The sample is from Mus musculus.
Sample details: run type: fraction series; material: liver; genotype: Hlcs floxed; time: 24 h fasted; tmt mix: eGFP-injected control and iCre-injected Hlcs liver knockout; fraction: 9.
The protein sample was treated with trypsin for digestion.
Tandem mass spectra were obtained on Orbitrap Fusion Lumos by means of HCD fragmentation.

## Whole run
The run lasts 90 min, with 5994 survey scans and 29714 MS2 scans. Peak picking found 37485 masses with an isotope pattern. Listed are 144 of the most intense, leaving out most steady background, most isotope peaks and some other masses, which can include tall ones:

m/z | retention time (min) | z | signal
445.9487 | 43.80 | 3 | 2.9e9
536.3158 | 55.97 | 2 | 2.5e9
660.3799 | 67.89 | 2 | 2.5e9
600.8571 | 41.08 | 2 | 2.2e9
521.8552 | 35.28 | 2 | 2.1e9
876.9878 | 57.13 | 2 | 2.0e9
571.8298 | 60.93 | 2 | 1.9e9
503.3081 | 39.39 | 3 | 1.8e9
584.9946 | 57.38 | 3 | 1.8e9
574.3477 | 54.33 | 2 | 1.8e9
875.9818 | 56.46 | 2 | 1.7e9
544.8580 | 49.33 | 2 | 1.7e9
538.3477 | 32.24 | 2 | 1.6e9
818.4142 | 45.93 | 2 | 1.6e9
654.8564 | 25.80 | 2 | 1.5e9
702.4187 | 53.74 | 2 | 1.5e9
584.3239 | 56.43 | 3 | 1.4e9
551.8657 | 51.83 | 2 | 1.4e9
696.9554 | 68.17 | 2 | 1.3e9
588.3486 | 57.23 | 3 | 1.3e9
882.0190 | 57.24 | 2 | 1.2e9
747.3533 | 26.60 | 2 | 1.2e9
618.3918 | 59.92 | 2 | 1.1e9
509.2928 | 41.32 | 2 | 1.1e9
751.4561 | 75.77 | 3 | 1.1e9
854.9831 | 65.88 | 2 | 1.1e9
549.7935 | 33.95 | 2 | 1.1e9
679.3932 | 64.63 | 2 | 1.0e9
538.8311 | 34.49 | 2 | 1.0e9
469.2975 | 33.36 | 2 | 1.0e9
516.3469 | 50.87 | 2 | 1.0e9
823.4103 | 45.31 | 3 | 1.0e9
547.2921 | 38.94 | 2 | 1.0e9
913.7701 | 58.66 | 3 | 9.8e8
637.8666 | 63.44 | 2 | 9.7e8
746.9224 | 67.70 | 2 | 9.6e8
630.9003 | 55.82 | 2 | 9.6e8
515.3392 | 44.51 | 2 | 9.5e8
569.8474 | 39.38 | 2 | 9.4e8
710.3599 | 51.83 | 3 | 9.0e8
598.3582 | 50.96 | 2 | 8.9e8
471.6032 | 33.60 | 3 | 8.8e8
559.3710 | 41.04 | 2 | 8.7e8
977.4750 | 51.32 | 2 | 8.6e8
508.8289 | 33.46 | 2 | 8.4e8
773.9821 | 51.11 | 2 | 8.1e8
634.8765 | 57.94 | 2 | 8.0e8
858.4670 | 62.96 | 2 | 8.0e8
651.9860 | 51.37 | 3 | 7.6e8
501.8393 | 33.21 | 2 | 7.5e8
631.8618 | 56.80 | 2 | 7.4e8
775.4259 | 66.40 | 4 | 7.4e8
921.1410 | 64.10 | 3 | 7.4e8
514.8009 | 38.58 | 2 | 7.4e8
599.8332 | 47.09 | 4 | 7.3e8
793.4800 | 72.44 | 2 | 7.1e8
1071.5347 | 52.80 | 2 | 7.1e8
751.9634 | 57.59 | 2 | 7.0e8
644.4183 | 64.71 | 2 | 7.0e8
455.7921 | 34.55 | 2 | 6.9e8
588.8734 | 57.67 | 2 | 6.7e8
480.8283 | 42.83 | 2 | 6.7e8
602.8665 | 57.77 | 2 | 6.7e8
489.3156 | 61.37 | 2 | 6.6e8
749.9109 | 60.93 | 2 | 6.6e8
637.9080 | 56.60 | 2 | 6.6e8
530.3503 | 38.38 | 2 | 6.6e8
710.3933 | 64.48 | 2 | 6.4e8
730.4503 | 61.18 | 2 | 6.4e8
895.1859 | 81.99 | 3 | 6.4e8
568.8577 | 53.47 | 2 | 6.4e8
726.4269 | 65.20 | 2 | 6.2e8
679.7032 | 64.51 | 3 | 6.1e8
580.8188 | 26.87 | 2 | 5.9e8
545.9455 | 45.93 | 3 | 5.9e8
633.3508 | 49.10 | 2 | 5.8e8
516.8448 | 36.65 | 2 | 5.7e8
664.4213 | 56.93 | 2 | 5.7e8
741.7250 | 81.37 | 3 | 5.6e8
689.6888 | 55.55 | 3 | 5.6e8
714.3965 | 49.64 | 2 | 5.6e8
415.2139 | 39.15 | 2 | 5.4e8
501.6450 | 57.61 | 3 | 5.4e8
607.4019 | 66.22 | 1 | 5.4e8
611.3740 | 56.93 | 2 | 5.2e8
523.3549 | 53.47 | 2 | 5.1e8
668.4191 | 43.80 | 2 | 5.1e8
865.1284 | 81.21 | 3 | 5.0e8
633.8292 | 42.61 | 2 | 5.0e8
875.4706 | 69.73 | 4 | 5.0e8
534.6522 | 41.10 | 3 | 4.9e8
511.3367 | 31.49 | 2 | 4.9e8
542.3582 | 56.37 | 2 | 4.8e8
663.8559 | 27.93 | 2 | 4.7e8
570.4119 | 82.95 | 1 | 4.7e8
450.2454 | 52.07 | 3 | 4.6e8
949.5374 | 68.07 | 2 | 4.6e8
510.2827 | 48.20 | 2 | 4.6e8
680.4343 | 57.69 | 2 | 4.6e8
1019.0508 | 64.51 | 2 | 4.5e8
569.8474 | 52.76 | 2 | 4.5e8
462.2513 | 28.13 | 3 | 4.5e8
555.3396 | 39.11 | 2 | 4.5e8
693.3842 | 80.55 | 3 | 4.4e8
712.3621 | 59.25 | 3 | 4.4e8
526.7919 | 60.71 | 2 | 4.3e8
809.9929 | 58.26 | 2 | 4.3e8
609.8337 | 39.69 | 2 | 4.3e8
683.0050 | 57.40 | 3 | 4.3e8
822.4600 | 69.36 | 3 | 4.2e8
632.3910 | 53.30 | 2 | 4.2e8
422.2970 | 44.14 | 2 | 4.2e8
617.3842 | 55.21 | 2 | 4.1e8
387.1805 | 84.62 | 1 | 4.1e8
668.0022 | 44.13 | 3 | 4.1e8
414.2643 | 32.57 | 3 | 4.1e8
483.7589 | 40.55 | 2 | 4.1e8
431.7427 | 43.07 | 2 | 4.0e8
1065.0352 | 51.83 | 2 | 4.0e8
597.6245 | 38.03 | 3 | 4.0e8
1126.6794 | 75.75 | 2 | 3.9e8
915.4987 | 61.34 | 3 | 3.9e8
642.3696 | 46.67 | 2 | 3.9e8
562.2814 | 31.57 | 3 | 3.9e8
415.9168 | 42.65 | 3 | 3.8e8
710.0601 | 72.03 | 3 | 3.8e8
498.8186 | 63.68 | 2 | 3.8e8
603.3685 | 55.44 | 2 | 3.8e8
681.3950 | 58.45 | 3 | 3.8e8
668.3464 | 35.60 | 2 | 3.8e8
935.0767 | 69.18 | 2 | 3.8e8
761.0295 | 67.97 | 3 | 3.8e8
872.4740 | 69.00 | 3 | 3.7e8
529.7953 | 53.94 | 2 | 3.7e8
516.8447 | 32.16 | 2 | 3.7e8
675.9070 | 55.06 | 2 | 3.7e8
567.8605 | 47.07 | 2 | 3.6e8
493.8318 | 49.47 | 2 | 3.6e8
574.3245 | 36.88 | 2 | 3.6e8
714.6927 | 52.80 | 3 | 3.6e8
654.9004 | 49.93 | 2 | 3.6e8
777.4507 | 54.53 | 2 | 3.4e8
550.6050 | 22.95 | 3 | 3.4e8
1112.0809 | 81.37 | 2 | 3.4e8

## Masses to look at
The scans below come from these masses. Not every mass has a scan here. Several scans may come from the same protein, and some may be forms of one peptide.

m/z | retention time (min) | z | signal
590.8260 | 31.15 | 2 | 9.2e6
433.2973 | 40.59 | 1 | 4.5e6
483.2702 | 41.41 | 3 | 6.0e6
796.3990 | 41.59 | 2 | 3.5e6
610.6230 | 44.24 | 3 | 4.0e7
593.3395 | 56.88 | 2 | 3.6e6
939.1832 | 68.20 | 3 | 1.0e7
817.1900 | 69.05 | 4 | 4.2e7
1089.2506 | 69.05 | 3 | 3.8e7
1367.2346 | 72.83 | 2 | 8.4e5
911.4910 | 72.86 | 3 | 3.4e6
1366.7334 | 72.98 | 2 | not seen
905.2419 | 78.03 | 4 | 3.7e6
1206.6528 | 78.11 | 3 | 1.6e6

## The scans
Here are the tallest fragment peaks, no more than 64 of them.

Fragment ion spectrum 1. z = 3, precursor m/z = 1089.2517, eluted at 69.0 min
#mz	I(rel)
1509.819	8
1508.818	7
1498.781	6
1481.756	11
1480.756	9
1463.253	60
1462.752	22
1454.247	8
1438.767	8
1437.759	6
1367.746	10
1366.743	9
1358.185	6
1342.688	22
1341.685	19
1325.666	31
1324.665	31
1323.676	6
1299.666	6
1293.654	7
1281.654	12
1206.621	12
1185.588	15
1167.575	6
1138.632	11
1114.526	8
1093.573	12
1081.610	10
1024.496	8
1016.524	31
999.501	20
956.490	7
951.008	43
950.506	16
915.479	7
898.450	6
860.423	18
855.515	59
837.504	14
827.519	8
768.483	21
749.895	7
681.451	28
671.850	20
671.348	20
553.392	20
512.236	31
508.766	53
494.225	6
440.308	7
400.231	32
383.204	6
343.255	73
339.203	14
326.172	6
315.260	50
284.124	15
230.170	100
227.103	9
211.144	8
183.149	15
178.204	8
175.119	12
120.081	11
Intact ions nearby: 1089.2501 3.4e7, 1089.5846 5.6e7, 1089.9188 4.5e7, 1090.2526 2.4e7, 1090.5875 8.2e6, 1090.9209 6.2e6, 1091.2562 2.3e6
Best hit: (+229.16)-LPLQSSPEGLDAAFIGVPLDTGTSNRPGAR
Assignment confidence: 99%
Identified fragments: 175.119 = y1 +R, 400.231 = y4 +PGA, 915.479 = y9, 1016.524 = y10 +T, 508.766 = y10 2+, 1341.685 = y13 +PLD, 671.348 = y13 2+, 950.506 = y19 2+, 343.255 = b1 +(+229.16)-L, 440.308 = b2 +P, 553.392 = b3 +L, 681.451 = b4 +Q, 768.483 = b5 +S, 855.515 = b6 +S, 1081.610 = b8 +PE, 1138.632 = b9 +G, 1366.743 = b11 +LD, 1508.818 = b13 +AA, 383.204 = y4-NH3, 898.450 = y9-NH3, 999.501 = y10-NH3, 1114.526 = y11-NH3, 1323.676 = y13-H2O, 1324.665 = y13-NH3, 1480.756 = y15-NH3, 837.504 = b6-H2O, 315.260 = a1, 827.519 = a6, 183.149 = int PL-CO, 211.144 = int PL, 227.103 = int PE, 284.124 = int PEG, 326.172 = int PLD, 339.203 = int PLQ, 512.236 = int PEGLD, 120.081 = F immonium, 230.170 = intact tag, 671.850 = y13 2+ 13C, 1325.666 = y13-NH3 13C, 1342.688 = y13 13C, 1367.746 = b11 13C, 1481.756 = y15-NH3 13C, 1509.819 = b13 13C

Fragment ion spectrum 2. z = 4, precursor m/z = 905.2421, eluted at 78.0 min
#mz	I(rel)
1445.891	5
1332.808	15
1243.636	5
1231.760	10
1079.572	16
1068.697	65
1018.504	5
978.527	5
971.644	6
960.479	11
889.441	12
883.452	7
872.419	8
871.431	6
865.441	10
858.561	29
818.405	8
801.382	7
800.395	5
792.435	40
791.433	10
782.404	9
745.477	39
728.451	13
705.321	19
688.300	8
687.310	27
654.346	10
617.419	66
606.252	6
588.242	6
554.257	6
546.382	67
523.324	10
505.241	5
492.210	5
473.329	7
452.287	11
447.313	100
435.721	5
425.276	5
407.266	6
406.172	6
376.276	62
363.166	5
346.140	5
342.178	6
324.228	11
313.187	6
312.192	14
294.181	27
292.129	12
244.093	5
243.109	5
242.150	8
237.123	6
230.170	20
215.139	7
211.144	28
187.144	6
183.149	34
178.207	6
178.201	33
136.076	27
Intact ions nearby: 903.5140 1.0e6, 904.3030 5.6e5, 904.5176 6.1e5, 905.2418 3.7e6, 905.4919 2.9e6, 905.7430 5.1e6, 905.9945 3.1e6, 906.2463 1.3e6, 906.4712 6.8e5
Best hit: EAYQNVLAAGC(+57.02)IPLTLGGDQTITYPILQAVAK(+229.16)
Assignment confidence: 99%
Identified fragments: 376.276 = y1 +K(+229.16), 447.313 = y2 +A, 546.382 = y3 +V, 617.419 = y4 +A, 745.477 = y5 +Q, 858.561 = y6 +L, 971.644 = y7 +I, 1068.697 = y8 +P, 1231.760 = y9 +Y, 1332.808 = y10 +T, 1445.891 = y11 +I, 492.210 = b4, 606.252 = b5 +N, 705.321 = b6 +V, 818.405 = b7 +L, 889.441 = b8 +A, 960.479 = b9 +A, 728.451 = y5-NH3, 346.140 = b3-H2O, 588.242 = b5-H2O, 687.310 = b6-H2O, 688.300 = b6-NH3, 800.395 = b7-H2O, 801.382 = b7-NH3, 871.431 = b8-H2O, 872.419 = b8-NH3, 183.149 = int IP-CO, 187.144 = int LT-CO, 211.144 = int IP, 215.139 = int LT, 242.150 = int LQ, 243.109 = int QN, 244.093 = int DQ, 292.129 = int YQ, 294.181 = int PLT-H2O, 312.192 = int PLT, 313.187 = int LQA, 324.228 = int IPL, 342.178 = int QNV, 363.166 = int AYQ, 406.172 = int YQN, 425.276 = int IPLT, 452.287 = int PILQ, 505.241 = int YQNV, 523.324 = int PILQA, 136.076 = Y immonium, 230.170 = intact tag

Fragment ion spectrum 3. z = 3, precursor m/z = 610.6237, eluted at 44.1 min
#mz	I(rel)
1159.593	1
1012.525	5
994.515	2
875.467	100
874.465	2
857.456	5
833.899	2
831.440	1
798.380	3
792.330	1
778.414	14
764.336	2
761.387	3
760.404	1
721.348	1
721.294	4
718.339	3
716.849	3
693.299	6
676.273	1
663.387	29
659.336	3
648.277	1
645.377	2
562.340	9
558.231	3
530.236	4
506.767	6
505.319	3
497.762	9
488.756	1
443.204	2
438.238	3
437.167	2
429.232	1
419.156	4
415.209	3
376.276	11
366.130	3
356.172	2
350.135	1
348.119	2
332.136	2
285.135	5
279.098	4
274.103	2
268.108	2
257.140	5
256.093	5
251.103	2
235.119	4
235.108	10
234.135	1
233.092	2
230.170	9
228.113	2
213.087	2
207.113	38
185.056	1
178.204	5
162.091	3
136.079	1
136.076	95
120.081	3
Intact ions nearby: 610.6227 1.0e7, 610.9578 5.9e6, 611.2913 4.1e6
Best hit: YAYDSAFHPDTGEK(+229.16)
Assignment confidence: 99%
Identified fragments: 376.276 = y1 +K(+229.16), 505.319 = y2 +E, 562.340 = y3 +G, 663.387 = y4 +T, 778.414 = y5 +D, 875.467 = y6 +P, 438.238 = y6 2+, 1012.525 = y7 +H, 506.767 = y7 2+, 1159.593 = y8 +F, 659.336 = y10 2+ +SA, 716.849 = y11 2+ +D, 798.380 = y12 2+ +Y, 833.899 = y13 2+ +A, 235.108 = b2 +YA, 645.377 = y4-H2O, 760.404 = y5-H2O, 761.387 = y5-NH3, 857.456 = y6-H2O, 429.232 = y6-H2O 2+, 994.515 = y7-H2O, 497.762 = y7-H2O 2+, 207.113 = a2, 213.087 = int PD, 235.119 = int HP, 251.103 = int YD-CO, 256.093 = int DSA-H2O, 257.140 = int FH-CO, 274.103 = int DSA, 279.098 = int YD, 285.135 = int FH, 348.119 = int YDS-H2O, 350.135 = int AYD, 356.172 = int AFH, 366.130 = int YDS, 437.167 = int AYDS, 443.204 = int SAFH, 120.081 = F immonium, 136.076 = Y immonium, 230.170 = intact tag

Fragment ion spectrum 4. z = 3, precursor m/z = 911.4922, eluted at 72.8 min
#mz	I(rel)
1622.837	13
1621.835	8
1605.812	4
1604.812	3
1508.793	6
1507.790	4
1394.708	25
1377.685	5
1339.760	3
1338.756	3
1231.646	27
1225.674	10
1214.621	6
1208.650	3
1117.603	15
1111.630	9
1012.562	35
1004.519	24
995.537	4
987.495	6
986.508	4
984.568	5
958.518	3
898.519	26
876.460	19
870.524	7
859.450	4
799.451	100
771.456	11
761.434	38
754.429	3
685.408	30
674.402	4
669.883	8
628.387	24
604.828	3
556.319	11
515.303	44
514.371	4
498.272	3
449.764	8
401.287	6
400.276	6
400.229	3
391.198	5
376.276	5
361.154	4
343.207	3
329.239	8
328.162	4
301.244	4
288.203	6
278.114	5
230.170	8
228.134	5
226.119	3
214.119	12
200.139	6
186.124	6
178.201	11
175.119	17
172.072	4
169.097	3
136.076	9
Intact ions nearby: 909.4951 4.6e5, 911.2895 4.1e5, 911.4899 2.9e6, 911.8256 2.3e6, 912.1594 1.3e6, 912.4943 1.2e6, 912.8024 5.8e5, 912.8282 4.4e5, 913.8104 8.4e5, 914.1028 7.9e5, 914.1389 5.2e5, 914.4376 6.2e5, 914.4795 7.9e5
Best hit: (+229.16)-VADLGNVNVNLYNLQDSC(+57.02)LLIR
Assignment confidence: 99%
Identified fragments: 175.119 = y1 +R, 288.203 = y2 +I, 401.287 = y3 +L, 514.371 = y4 +L, 674.402 = y5 +C(+57.02), 761.434 = y6 +S, 876.460 = y7 +D, 1004.519 = y8 +Q, 1117.603 = y9 +L, 1231.646 = y10 +N, 1394.708 = y11 +Y, 1507.790 = y12 +L, 1621.835 = y13 +N, 329.239 = b1 +(+229.16)-V, 400.276 = b2 +A, 515.303 = b3 +D, 628.387 = b4 +L, 685.408 = b5 +G, 799.451 = b6 +N, 898.519 = b7 +V, 1012.562 = b8 +N, 1111.630 = b9 +V, 1225.674 = b10 +N, 1338.756 = b11 +L, 986.508 = y8-H2O, 987.495 = y8-NH3, 1214.621 = y10-NH3, 1377.685 = y11-NH3, 1604.812 = y13-NH3, 995.537 = b8-NH3, 1208.650 = b10-NH3, 301.244 = a1, 771.456 = a6, 870.524 = a7, 984.568 = a8, 172.072 = int GN, 186.124 = int NV-CO, 200.139 = int NL-CO, 214.119 = int NV, 228.134 = int NL, 278.114 = int YN, 328.162 = int NVN, 361.154 = int SC(+57.02)L, 391.198 = int NLY, 136.076 = Y immonium, 230.170 = intact tag, 1339.760 = b11 13C, 1508.793 = y12 13C, 1605.812 = y13-NH3 13C, 1622.837 = y13 13C

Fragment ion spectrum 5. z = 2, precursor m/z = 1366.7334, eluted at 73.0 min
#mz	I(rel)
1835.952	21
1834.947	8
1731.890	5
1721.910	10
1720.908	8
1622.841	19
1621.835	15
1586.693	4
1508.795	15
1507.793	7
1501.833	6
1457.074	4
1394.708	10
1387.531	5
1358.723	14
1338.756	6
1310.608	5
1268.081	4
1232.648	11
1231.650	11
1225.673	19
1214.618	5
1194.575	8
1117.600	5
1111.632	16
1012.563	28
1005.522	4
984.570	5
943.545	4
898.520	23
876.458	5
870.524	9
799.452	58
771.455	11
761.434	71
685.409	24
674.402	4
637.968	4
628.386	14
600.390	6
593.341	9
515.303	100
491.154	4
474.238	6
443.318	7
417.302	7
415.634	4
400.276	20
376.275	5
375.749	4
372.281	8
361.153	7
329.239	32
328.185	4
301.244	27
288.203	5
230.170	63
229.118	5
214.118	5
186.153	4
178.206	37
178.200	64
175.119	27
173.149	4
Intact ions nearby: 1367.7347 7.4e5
Same neutral mass as scan 4, at another charge and at about the same time. Shared peaks include that scan's y5, y6, y7, y9, y10, y11, y12 and y13.
Best hit: (+229.16)-VADLGNVNVNLYNLQDSC(+57.02)LLIR
Assignment confidence: 99%
Identified fragments: 175.119 = y1 +R, 288.203 = y2 +I, 674.402 = y5 +C(+57.02)LL, 761.434 = y6 +S, 876.458 = y7 +D, 1117.600 = y9 +LQ, 1231.650 = y10 +N, 1394.708 = y11 +Y, 1507.793 = y12 +L, 1621.835 = y13 +N, 1720.908 = y14 +V, 1834.947 = y15 +N, 329.239 = b1 +(+229.16)-V, 400.276 = b2 +A, 515.303 = b3 +D, 628.386 = b4 +L, 685.409 = b5 +G, 799.452 = b6 +N, 898.520 = b7 +V, 1012.563 = b8 +N, 1111.632 = b9 +V, 1225.673 = b10 +N, 1338.756 = b11 +L, 1501.833 = b12 +Y, 1214.618 = y10-NH3, 301.244 = a1, 372.281 = a2, 600.390 = a4, 771.455 = a6, 870.524 = a7, 984.570 = a8, 214.118 = int NV, 229.118 = int DL, 361.153 = int SC(+57.02)L, 474.238 = int SC(+57.02)LL, 491.154 = int QDSC(+57.02), 230.170 = intact tag, 1232.648 = y10 13C, 1622.841 = y13 13C, 1721.910 = y14 13C

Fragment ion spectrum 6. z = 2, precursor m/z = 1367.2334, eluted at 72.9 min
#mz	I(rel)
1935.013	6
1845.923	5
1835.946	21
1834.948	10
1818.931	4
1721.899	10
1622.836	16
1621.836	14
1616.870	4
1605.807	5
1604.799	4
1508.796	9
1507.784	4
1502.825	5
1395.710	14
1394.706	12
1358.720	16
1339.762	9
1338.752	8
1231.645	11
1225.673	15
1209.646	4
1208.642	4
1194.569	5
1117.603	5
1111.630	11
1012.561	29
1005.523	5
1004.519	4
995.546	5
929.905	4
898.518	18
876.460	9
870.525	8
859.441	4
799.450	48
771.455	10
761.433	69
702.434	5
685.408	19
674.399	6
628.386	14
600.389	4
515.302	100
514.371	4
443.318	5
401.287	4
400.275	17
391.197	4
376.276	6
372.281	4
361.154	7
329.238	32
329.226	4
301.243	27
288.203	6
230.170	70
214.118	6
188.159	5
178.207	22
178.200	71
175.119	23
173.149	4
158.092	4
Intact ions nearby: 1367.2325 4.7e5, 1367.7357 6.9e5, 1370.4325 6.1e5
Best hit: (+229.16)-VADLGNVNVNLYNLQDSC(+57.02)LLIR with an M+1 precursor
Assignment confidence: 99%
Identified fragments: 175.119 = y1 +R, 288.203 = y2 +I, 401.287 = y3 +L, 514.371 = y4 +L, 674.399 = y5 +C(+57.02), 761.433 = y6 +S, 876.460 = y7 +D, 1004.519 = y8 +Q, 1117.603 = y9 +L, 1231.645 = y10 +N, 1394.706 = y11 +Y, 1507.784 = y12 +L, 1621.836 = y13 +N, 1834.948 = y15 +NV, 329.238 = b1 +(+229.16)-V, 400.275 = b2 +A, 515.302 = b3 +D, 628.386 = b4 +L, 685.408 = b5 +G, 799.450 = b6 +N, 898.518 = b7 +V, 1012.561 = b8 +N, 1111.630 = b9 +V, 1225.673 = b10 +N, 1338.752 = b11 +L, 158.092 = y1-NH3, 859.441 = y7-NH3, 1604.799 = y13-NH3, 1208.642 = b10-NH3, 301.243 = a1, 372.281 = a2, 600.389 = a4, 771.455 = a6, 870.525 = a7, 214.118 = int NV, 361.154 = int SC(+57.02)L, 391.197 = int NLY, 230.170 = intact tag, 1005.523 = y8 13C, 1209.646 = b10-NH3 13C, 1339.762 = b11 13C, 1395.710 = y11 13C, 1508.796 = y12 13C, 1605.807 = y13-NH3 13C, 1622.836 = y13 13C, 1835.946 = y15 13C

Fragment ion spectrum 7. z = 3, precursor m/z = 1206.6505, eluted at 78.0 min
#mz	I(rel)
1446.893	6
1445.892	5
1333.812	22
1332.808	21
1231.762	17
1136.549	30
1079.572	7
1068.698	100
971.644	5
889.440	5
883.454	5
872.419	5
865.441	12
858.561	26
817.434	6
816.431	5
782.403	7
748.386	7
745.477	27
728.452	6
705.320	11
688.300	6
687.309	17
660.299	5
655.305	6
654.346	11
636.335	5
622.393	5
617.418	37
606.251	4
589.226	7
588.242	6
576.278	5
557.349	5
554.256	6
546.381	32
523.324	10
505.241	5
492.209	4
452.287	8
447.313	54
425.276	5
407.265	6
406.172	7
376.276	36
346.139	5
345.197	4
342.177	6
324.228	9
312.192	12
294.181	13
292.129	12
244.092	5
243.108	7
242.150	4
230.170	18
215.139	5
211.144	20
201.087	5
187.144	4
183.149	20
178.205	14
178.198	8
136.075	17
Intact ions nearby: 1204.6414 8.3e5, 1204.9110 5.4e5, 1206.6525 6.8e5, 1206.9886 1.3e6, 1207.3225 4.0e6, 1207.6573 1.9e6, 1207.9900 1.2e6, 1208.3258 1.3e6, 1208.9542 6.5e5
Same neutral mass as scan 2, at another charge and at about the same time. Shared peaks include that scan's y4, y5, y6, y7, y8, y9, y10 and y11.
Best hit: EAYQNVLAAGC(+57.02)IPLTLGGDQTITYPILQAVAK(+229.16)
Assignment confidence: 99%
Identified fragments: 376.276 = y1 +K(+229.16), 447.313 = y2 +A, 546.381 = y3 +V, 617.418 = y4 +A, 745.477 = y5 +Q, 858.561 = y6 +L, 971.644 = y7 +I, 1068.698 = y8 +P, 1231.762 = y9 +Y, 1332.808 = y10 +T, 1445.892 = y11 +I, 201.087 = b2 +EA, 492.209 = b4 +YQ, 606.251 = b5 +N, 705.320 = b6 +V, 889.440 = b8 +LA, 728.452 = y5-NH3, 346.139 = b3-H2O, 588.242 = b5-H2O, 589.226 = b5-NH3, 687.309 = b6-H2O, 688.300 = b6-NH3, 872.419 = b8-NH3, 183.149 = int IP-CO, 187.144 = int LT-CO, 211.144 = int IP, 215.139 = int LT, 242.150 = int LQ, 243.108 = int QN, 244.092 = int DQ, 292.129 = int YQ, 294.181 = int PLT-H2O, 312.192 = int PLT, 324.228 = int IPL, 342.177 = int QNV, 406.172 = int YQN, 425.276 = int IPLT, 452.287 = int PILQ, 505.241 = int YQNV, 523.324 = int PILQA, 622.393 = int PILQAV, 136.075 = Y immonium, 230.170 = intact tag, 1333.812 = y10 13C, 1446.893 = y11 13C

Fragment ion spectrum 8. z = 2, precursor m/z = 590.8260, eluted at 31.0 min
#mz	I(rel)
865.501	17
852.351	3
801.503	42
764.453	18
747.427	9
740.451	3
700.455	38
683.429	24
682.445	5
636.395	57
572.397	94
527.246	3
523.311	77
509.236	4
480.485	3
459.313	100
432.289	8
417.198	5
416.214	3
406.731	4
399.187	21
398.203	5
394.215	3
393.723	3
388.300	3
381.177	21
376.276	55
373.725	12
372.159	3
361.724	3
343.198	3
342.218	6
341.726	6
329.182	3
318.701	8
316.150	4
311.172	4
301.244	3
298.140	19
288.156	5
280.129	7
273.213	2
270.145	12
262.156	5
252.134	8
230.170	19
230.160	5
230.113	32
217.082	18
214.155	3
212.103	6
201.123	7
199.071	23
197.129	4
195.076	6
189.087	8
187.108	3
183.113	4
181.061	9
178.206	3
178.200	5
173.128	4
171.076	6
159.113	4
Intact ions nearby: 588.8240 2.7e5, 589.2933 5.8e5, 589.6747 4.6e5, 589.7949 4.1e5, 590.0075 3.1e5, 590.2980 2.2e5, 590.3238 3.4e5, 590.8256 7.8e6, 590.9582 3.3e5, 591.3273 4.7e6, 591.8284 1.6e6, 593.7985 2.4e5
Best hit: ESVTQIM(+15.99)K(+229.16)
Assignment confidence: 99%
Identified fragments: 376.276 = y1 +K(+229.16), 523.311 = y2 +M(+15.99), 636.395 = y3 +I, 764.453 = y4 +Q, 865.501 = y5 +T, 217.082 = b2 +ES, 316.150 = b3 +V, 417.198 = b4 +T, 459.313 = y2-CH4SO, 572.397 = y3-CH4SO, 700.455 = y4-CH4SO, 747.427 = y4-NH3, 801.503 = y5-CH4SO, 199.071 = b2-H2O, 298.140 = b3-H2O, 399.187 = b4-H2O, 527.246 = b5-H2O, 189.087 = a2, 288.156 = a3, 311.172 = int VTQ-H2O, 329.182 = int VTQ, 343.198 = int TQI, 416.214 = int SVTQ, 230.170 = intact tag

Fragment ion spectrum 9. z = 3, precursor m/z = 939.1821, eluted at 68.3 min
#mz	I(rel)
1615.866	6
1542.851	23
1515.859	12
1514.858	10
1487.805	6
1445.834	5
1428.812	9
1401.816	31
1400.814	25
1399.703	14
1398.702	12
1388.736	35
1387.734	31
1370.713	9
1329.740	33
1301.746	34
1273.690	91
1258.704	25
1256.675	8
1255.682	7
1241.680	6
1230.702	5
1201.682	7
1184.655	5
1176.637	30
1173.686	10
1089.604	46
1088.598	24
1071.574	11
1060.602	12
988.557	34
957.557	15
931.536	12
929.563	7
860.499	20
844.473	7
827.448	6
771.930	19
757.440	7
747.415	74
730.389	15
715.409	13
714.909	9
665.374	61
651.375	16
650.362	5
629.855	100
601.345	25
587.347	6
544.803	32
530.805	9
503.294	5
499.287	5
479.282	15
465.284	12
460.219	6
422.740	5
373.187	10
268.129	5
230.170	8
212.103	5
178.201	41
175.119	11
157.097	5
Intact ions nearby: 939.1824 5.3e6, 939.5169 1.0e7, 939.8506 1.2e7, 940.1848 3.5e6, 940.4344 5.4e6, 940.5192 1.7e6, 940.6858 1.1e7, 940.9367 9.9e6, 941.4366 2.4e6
Best hit: (+229.16)-IREESLMLGAVNPSTGALPFQSLR
Assignment confidence: 99%
Identified fragments: 175.119 = y1 +R, 503.294 = y4 +QSL, 650.362 = y5 +F, 747.415 = y6 +P, 860.499 = y7 +L, 931.536 = y8 +A, 988.557 = y9 +G, 1089.604 = y10 +T, 1176.637 = y11 +S, 1273.690 = y12 +P, 1387.734 = y13 +N, 757.440 = b4, 844.473 = b5 +S, 422.740 = b5 2+, 957.557 = b6 +L, 479.282 = b6 2+, 1088.598 = b7 +M, 544.803 = b7 2+, 1201.682 = b8 +L, 601.345 = b8 2+, 1258.704 = b9 +G, 629.855 = b9 2+, 1329.740 = b10 +A, 665.374 = b10 2+, 1428.812 = b11 +V, 714.909 = b11 2+, 1542.851 = b12 +N, 771.930 = b12 2+, 730.389 = y6-NH3, 1255.682 = y12-H2O, 1256.675 = y12-NH3, 1370.713 = y13-NH3, 827.448 = b5-NH3, 1071.574 = b7-NH3, 1184.655 = b8-NH3, 1241.680 = b9-NH3, 929.563 = a6, 1060.602 = a7, 1173.686 = a8, 1230.702 = a9, 1301.746 = a10, 1400.814 = a11, 1514.858 = a12, 212.103 = int NP, 373.187 = int PFQ, 460.219 = int PFQS, 230.170 = intact tag, 715.409 = b11 2+ 13C, 1388.736 = y13 13C, 1401.816 = a11 13C, 1515.859 = a12 13C

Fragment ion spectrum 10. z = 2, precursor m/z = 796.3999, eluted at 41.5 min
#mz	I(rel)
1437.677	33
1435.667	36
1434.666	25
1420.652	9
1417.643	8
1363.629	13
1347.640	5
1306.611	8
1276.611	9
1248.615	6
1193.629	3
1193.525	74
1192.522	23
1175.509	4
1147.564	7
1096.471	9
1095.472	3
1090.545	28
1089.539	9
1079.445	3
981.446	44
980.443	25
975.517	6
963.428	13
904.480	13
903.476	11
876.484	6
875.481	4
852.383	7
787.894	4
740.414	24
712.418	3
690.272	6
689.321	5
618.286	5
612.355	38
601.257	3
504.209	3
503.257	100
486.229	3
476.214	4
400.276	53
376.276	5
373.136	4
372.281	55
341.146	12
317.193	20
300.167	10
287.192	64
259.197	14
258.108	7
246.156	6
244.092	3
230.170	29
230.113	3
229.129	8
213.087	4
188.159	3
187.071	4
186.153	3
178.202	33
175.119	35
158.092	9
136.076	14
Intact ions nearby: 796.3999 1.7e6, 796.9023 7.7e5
Best hit: (+229.16)-GLPDQYADGEAAR
Assignment confidence: 99%
Identified fragments: 175.119 = y1 +R, 246.156 = y2 +A, 317.193 = y3 +A, 503.257 = y5 +GE, 618.286 = y6 +D, 689.321 = y7 +A, 852.383 = y8 +Y, 980.443 = y9 +Q, 1095.472 = y10 +D, 1192.522 = y11 +P, 287.192 = b1 +(+229.16)-G, 400.276 = b2 +L, 612.355 = b4 +PD, 740.414 = b5 +Q, 903.476 = b6 +Y, 1089.539 = b8 +AD, 158.092 = y1-NH3, 229.129 = y2-NH3, 300.167 = y3-NH3, 486.229 = y5-NH3, 601.257 = y6-NH3, 259.197 = a1, 372.281 = a2, 712.418 = a5, 875.481 = a6, 187.071 = int AD, 213.087 = int PD, 244.092 = int DQ, 258.108 = int GEA, 341.146 = int PDQ, 373.136 = int ADGE, 504.209 = int PDQY, 690.272 = int PDQYAD, 136.076 = Y immonium, 230.170 = intact tag, 904.480 = b6 13C

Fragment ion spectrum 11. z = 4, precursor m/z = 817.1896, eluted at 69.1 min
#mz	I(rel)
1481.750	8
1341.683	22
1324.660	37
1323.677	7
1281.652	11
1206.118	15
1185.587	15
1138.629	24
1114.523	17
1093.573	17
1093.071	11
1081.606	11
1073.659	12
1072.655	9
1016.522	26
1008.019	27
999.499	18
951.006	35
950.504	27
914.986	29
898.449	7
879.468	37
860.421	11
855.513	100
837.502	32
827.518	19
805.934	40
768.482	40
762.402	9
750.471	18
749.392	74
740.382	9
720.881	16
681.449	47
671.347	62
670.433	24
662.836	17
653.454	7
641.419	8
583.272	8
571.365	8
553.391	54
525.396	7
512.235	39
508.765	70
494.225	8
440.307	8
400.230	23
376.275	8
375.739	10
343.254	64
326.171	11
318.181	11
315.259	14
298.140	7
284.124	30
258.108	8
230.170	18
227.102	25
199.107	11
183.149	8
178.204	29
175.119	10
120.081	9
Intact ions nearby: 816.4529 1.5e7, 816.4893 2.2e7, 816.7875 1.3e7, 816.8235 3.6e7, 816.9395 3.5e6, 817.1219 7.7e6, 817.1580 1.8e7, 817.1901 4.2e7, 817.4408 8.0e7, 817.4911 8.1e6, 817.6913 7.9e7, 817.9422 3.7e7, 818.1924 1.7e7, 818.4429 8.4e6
Same neutral mass as scan 1, in a different charge state and at about the same time. Recurring here: that scan's b9, y1, y4, y10, y10 2+, y13, y13 2+ and y19 2+.
Best hit: (+229.16)-LPLQSSPEGLDAAFIGVPLDTGTSNRPGAR
Assignment confidence: 99%
Identified fragments: 175.119 = y1 +R, 400.230 = y4 +PGA, 1016.522 = y10, 508.765 = y10 2+, 1341.683 = y13 +PLD, 671.347 = y13 2+, 720.881 = y14 2+ +V, 749.392 = y15 2+ +G, 805.934 = y16 2+ +I, 879.468 = y17 2+ +F, 914.986 = y18 2+ +A, 950.504 = y19 2+ +A, 1008.019 = y20 2+ +D, 1093.071 = y22 2+ +GL, 1206.118 = y24 2+ +PE, 343.254 = b1 +(+229.16)-L, 440.307 = b2 +P, 553.391 = b3 +L, 681.449 = b4 +Q, 768.482 = b5 +S, 855.513 = b6 +S, 1081.606 = b8 +PE, 1138.629 = b9 +G, 740.382 = y7-NH3, 898.449 = y9-NH3, 999.499 = y10-NH3, 1114.523 = y11-NH3, 1323.677 = y13-H2O, 1324.660 = y13-NH3, 662.836 = y13-NH3 2+, 750.471 = b5-H2O, 837.502 = b6-H2O, 315.259 = a1, 525.396 = a3, 653.454 = a4, 827.518 = a6, 199.107 = int PE-CO, 227.102 = int PE, 258.108 = int DAA, 284.124 = int PEG, 318.181 = int FIG, 326.171 = int PLD, 512.235 = int PEGLD, 583.272 = int PEGLDA, 120.081 = F immonium, 230.170 = intact tag, 951.006 = y19 2+ 13C, 1093.573 = y22 2+ 13C

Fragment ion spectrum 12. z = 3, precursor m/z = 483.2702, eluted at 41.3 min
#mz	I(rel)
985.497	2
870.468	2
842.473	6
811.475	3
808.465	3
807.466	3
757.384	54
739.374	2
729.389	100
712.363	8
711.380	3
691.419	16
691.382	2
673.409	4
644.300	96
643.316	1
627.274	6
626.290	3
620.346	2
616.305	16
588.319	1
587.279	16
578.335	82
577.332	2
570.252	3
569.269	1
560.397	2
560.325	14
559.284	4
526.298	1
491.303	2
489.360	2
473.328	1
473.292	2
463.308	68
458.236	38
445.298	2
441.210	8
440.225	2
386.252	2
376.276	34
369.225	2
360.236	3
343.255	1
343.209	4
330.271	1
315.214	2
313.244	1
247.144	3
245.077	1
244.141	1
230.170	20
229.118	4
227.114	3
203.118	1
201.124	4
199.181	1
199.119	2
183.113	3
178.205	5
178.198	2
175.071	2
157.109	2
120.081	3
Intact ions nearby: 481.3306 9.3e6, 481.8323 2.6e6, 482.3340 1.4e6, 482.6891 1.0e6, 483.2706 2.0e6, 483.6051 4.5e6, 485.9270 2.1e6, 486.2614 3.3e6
Best hit: RSVDEGLLDSK(+229.16)
Assignment confidence: 99%
Identified fragments: 376.276 = y1 +K(+229.16), 463.308 = y2 +S, 578.335 = y3 +D, 691.419 = y4 +L, 244.141 = b2 +RS, 343.209 = b3 +V, 458.236 = b4 +D, 587.279 = b5 +E, 644.300 = b6 +G, 757.384 = b7 +L, 870.468 = b8 +L, 985.497 = b9 +D, 445.298 = y2-H2O, 560.325 = y3-H2O, 673.409 = y4-H2O, 227.114 = b2-NH3, 440.225 = b4-H2O, 441.210 = b4-NH3, 569.269 = b5-H2O, 570.252 = b5-NH3, 626.290 = b6-H2O, 627.274 = b6-NH3, 739.374 = b7-H2O, 315.214 = a3, 559.284 = a5, 616.305 = a6, 729.389 = a7, 842.473 = a8, 201.124 = int LD-CO, 229.118 = int LD, 245.077 = int DE, 230.170 = intact tag

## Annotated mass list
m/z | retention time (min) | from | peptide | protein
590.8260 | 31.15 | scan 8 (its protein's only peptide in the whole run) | ESVTQIM(+15.99)K(+229.16) | Sgpl1 (rests on one peptide)
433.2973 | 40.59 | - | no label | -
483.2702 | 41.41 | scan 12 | RSVDEGLLDSK(+229.16) | Agmat
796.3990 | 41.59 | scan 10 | (+229.16)-GLPDQYADGEAAR | Gnmt
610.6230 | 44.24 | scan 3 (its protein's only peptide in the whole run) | YAYDSAFHPDTGEK(+229.16) | Sfxn1 (rests on one peptide)
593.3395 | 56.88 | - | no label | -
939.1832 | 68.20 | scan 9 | (+229.16)-IREESLMLGAVNPSTGALPFQSLR | Agmat
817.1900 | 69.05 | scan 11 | (+229.16)-LPLQSSPEGLDAAFIGVPLDTGTSNRPGAR | Agmat
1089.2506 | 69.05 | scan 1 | (+229.16)-LPLQSSPEGLDAAFIGVPLDTGTSNRPGAR | Agmat
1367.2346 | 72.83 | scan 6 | (+229.16)-VADLGNVNVNLYNLQDSC(+57.02)LLIR with an M+1 precursor | Agmat
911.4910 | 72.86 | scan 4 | (+229.16)-VADLGNVNVNLYNLQDSC(+57.02)LLIR | Agmat
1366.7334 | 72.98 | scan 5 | (+229.16)-VADLGNVNVNLYNLQDSC(+57.02)LLIR | Agmat
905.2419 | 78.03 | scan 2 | EAYQNVLAAGC(+57.02)IPLTLGGDQTITYPILQAVAK(+229.16) | Agmat
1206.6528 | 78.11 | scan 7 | EAYQNVLAAGC(+57.02)IPLTLGGDQTITYPILQAVAK(+229.16) | Agmat

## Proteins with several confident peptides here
- Scans 1, 2, 4, 5, 6, 7, 9, 11 and 12: 5 peptides of Guanidino acid hydrolase, mitochondrial (Agmat, A2AS89). These scans cover residues 68-97, 103-180 and 213-223 of its 358 residues.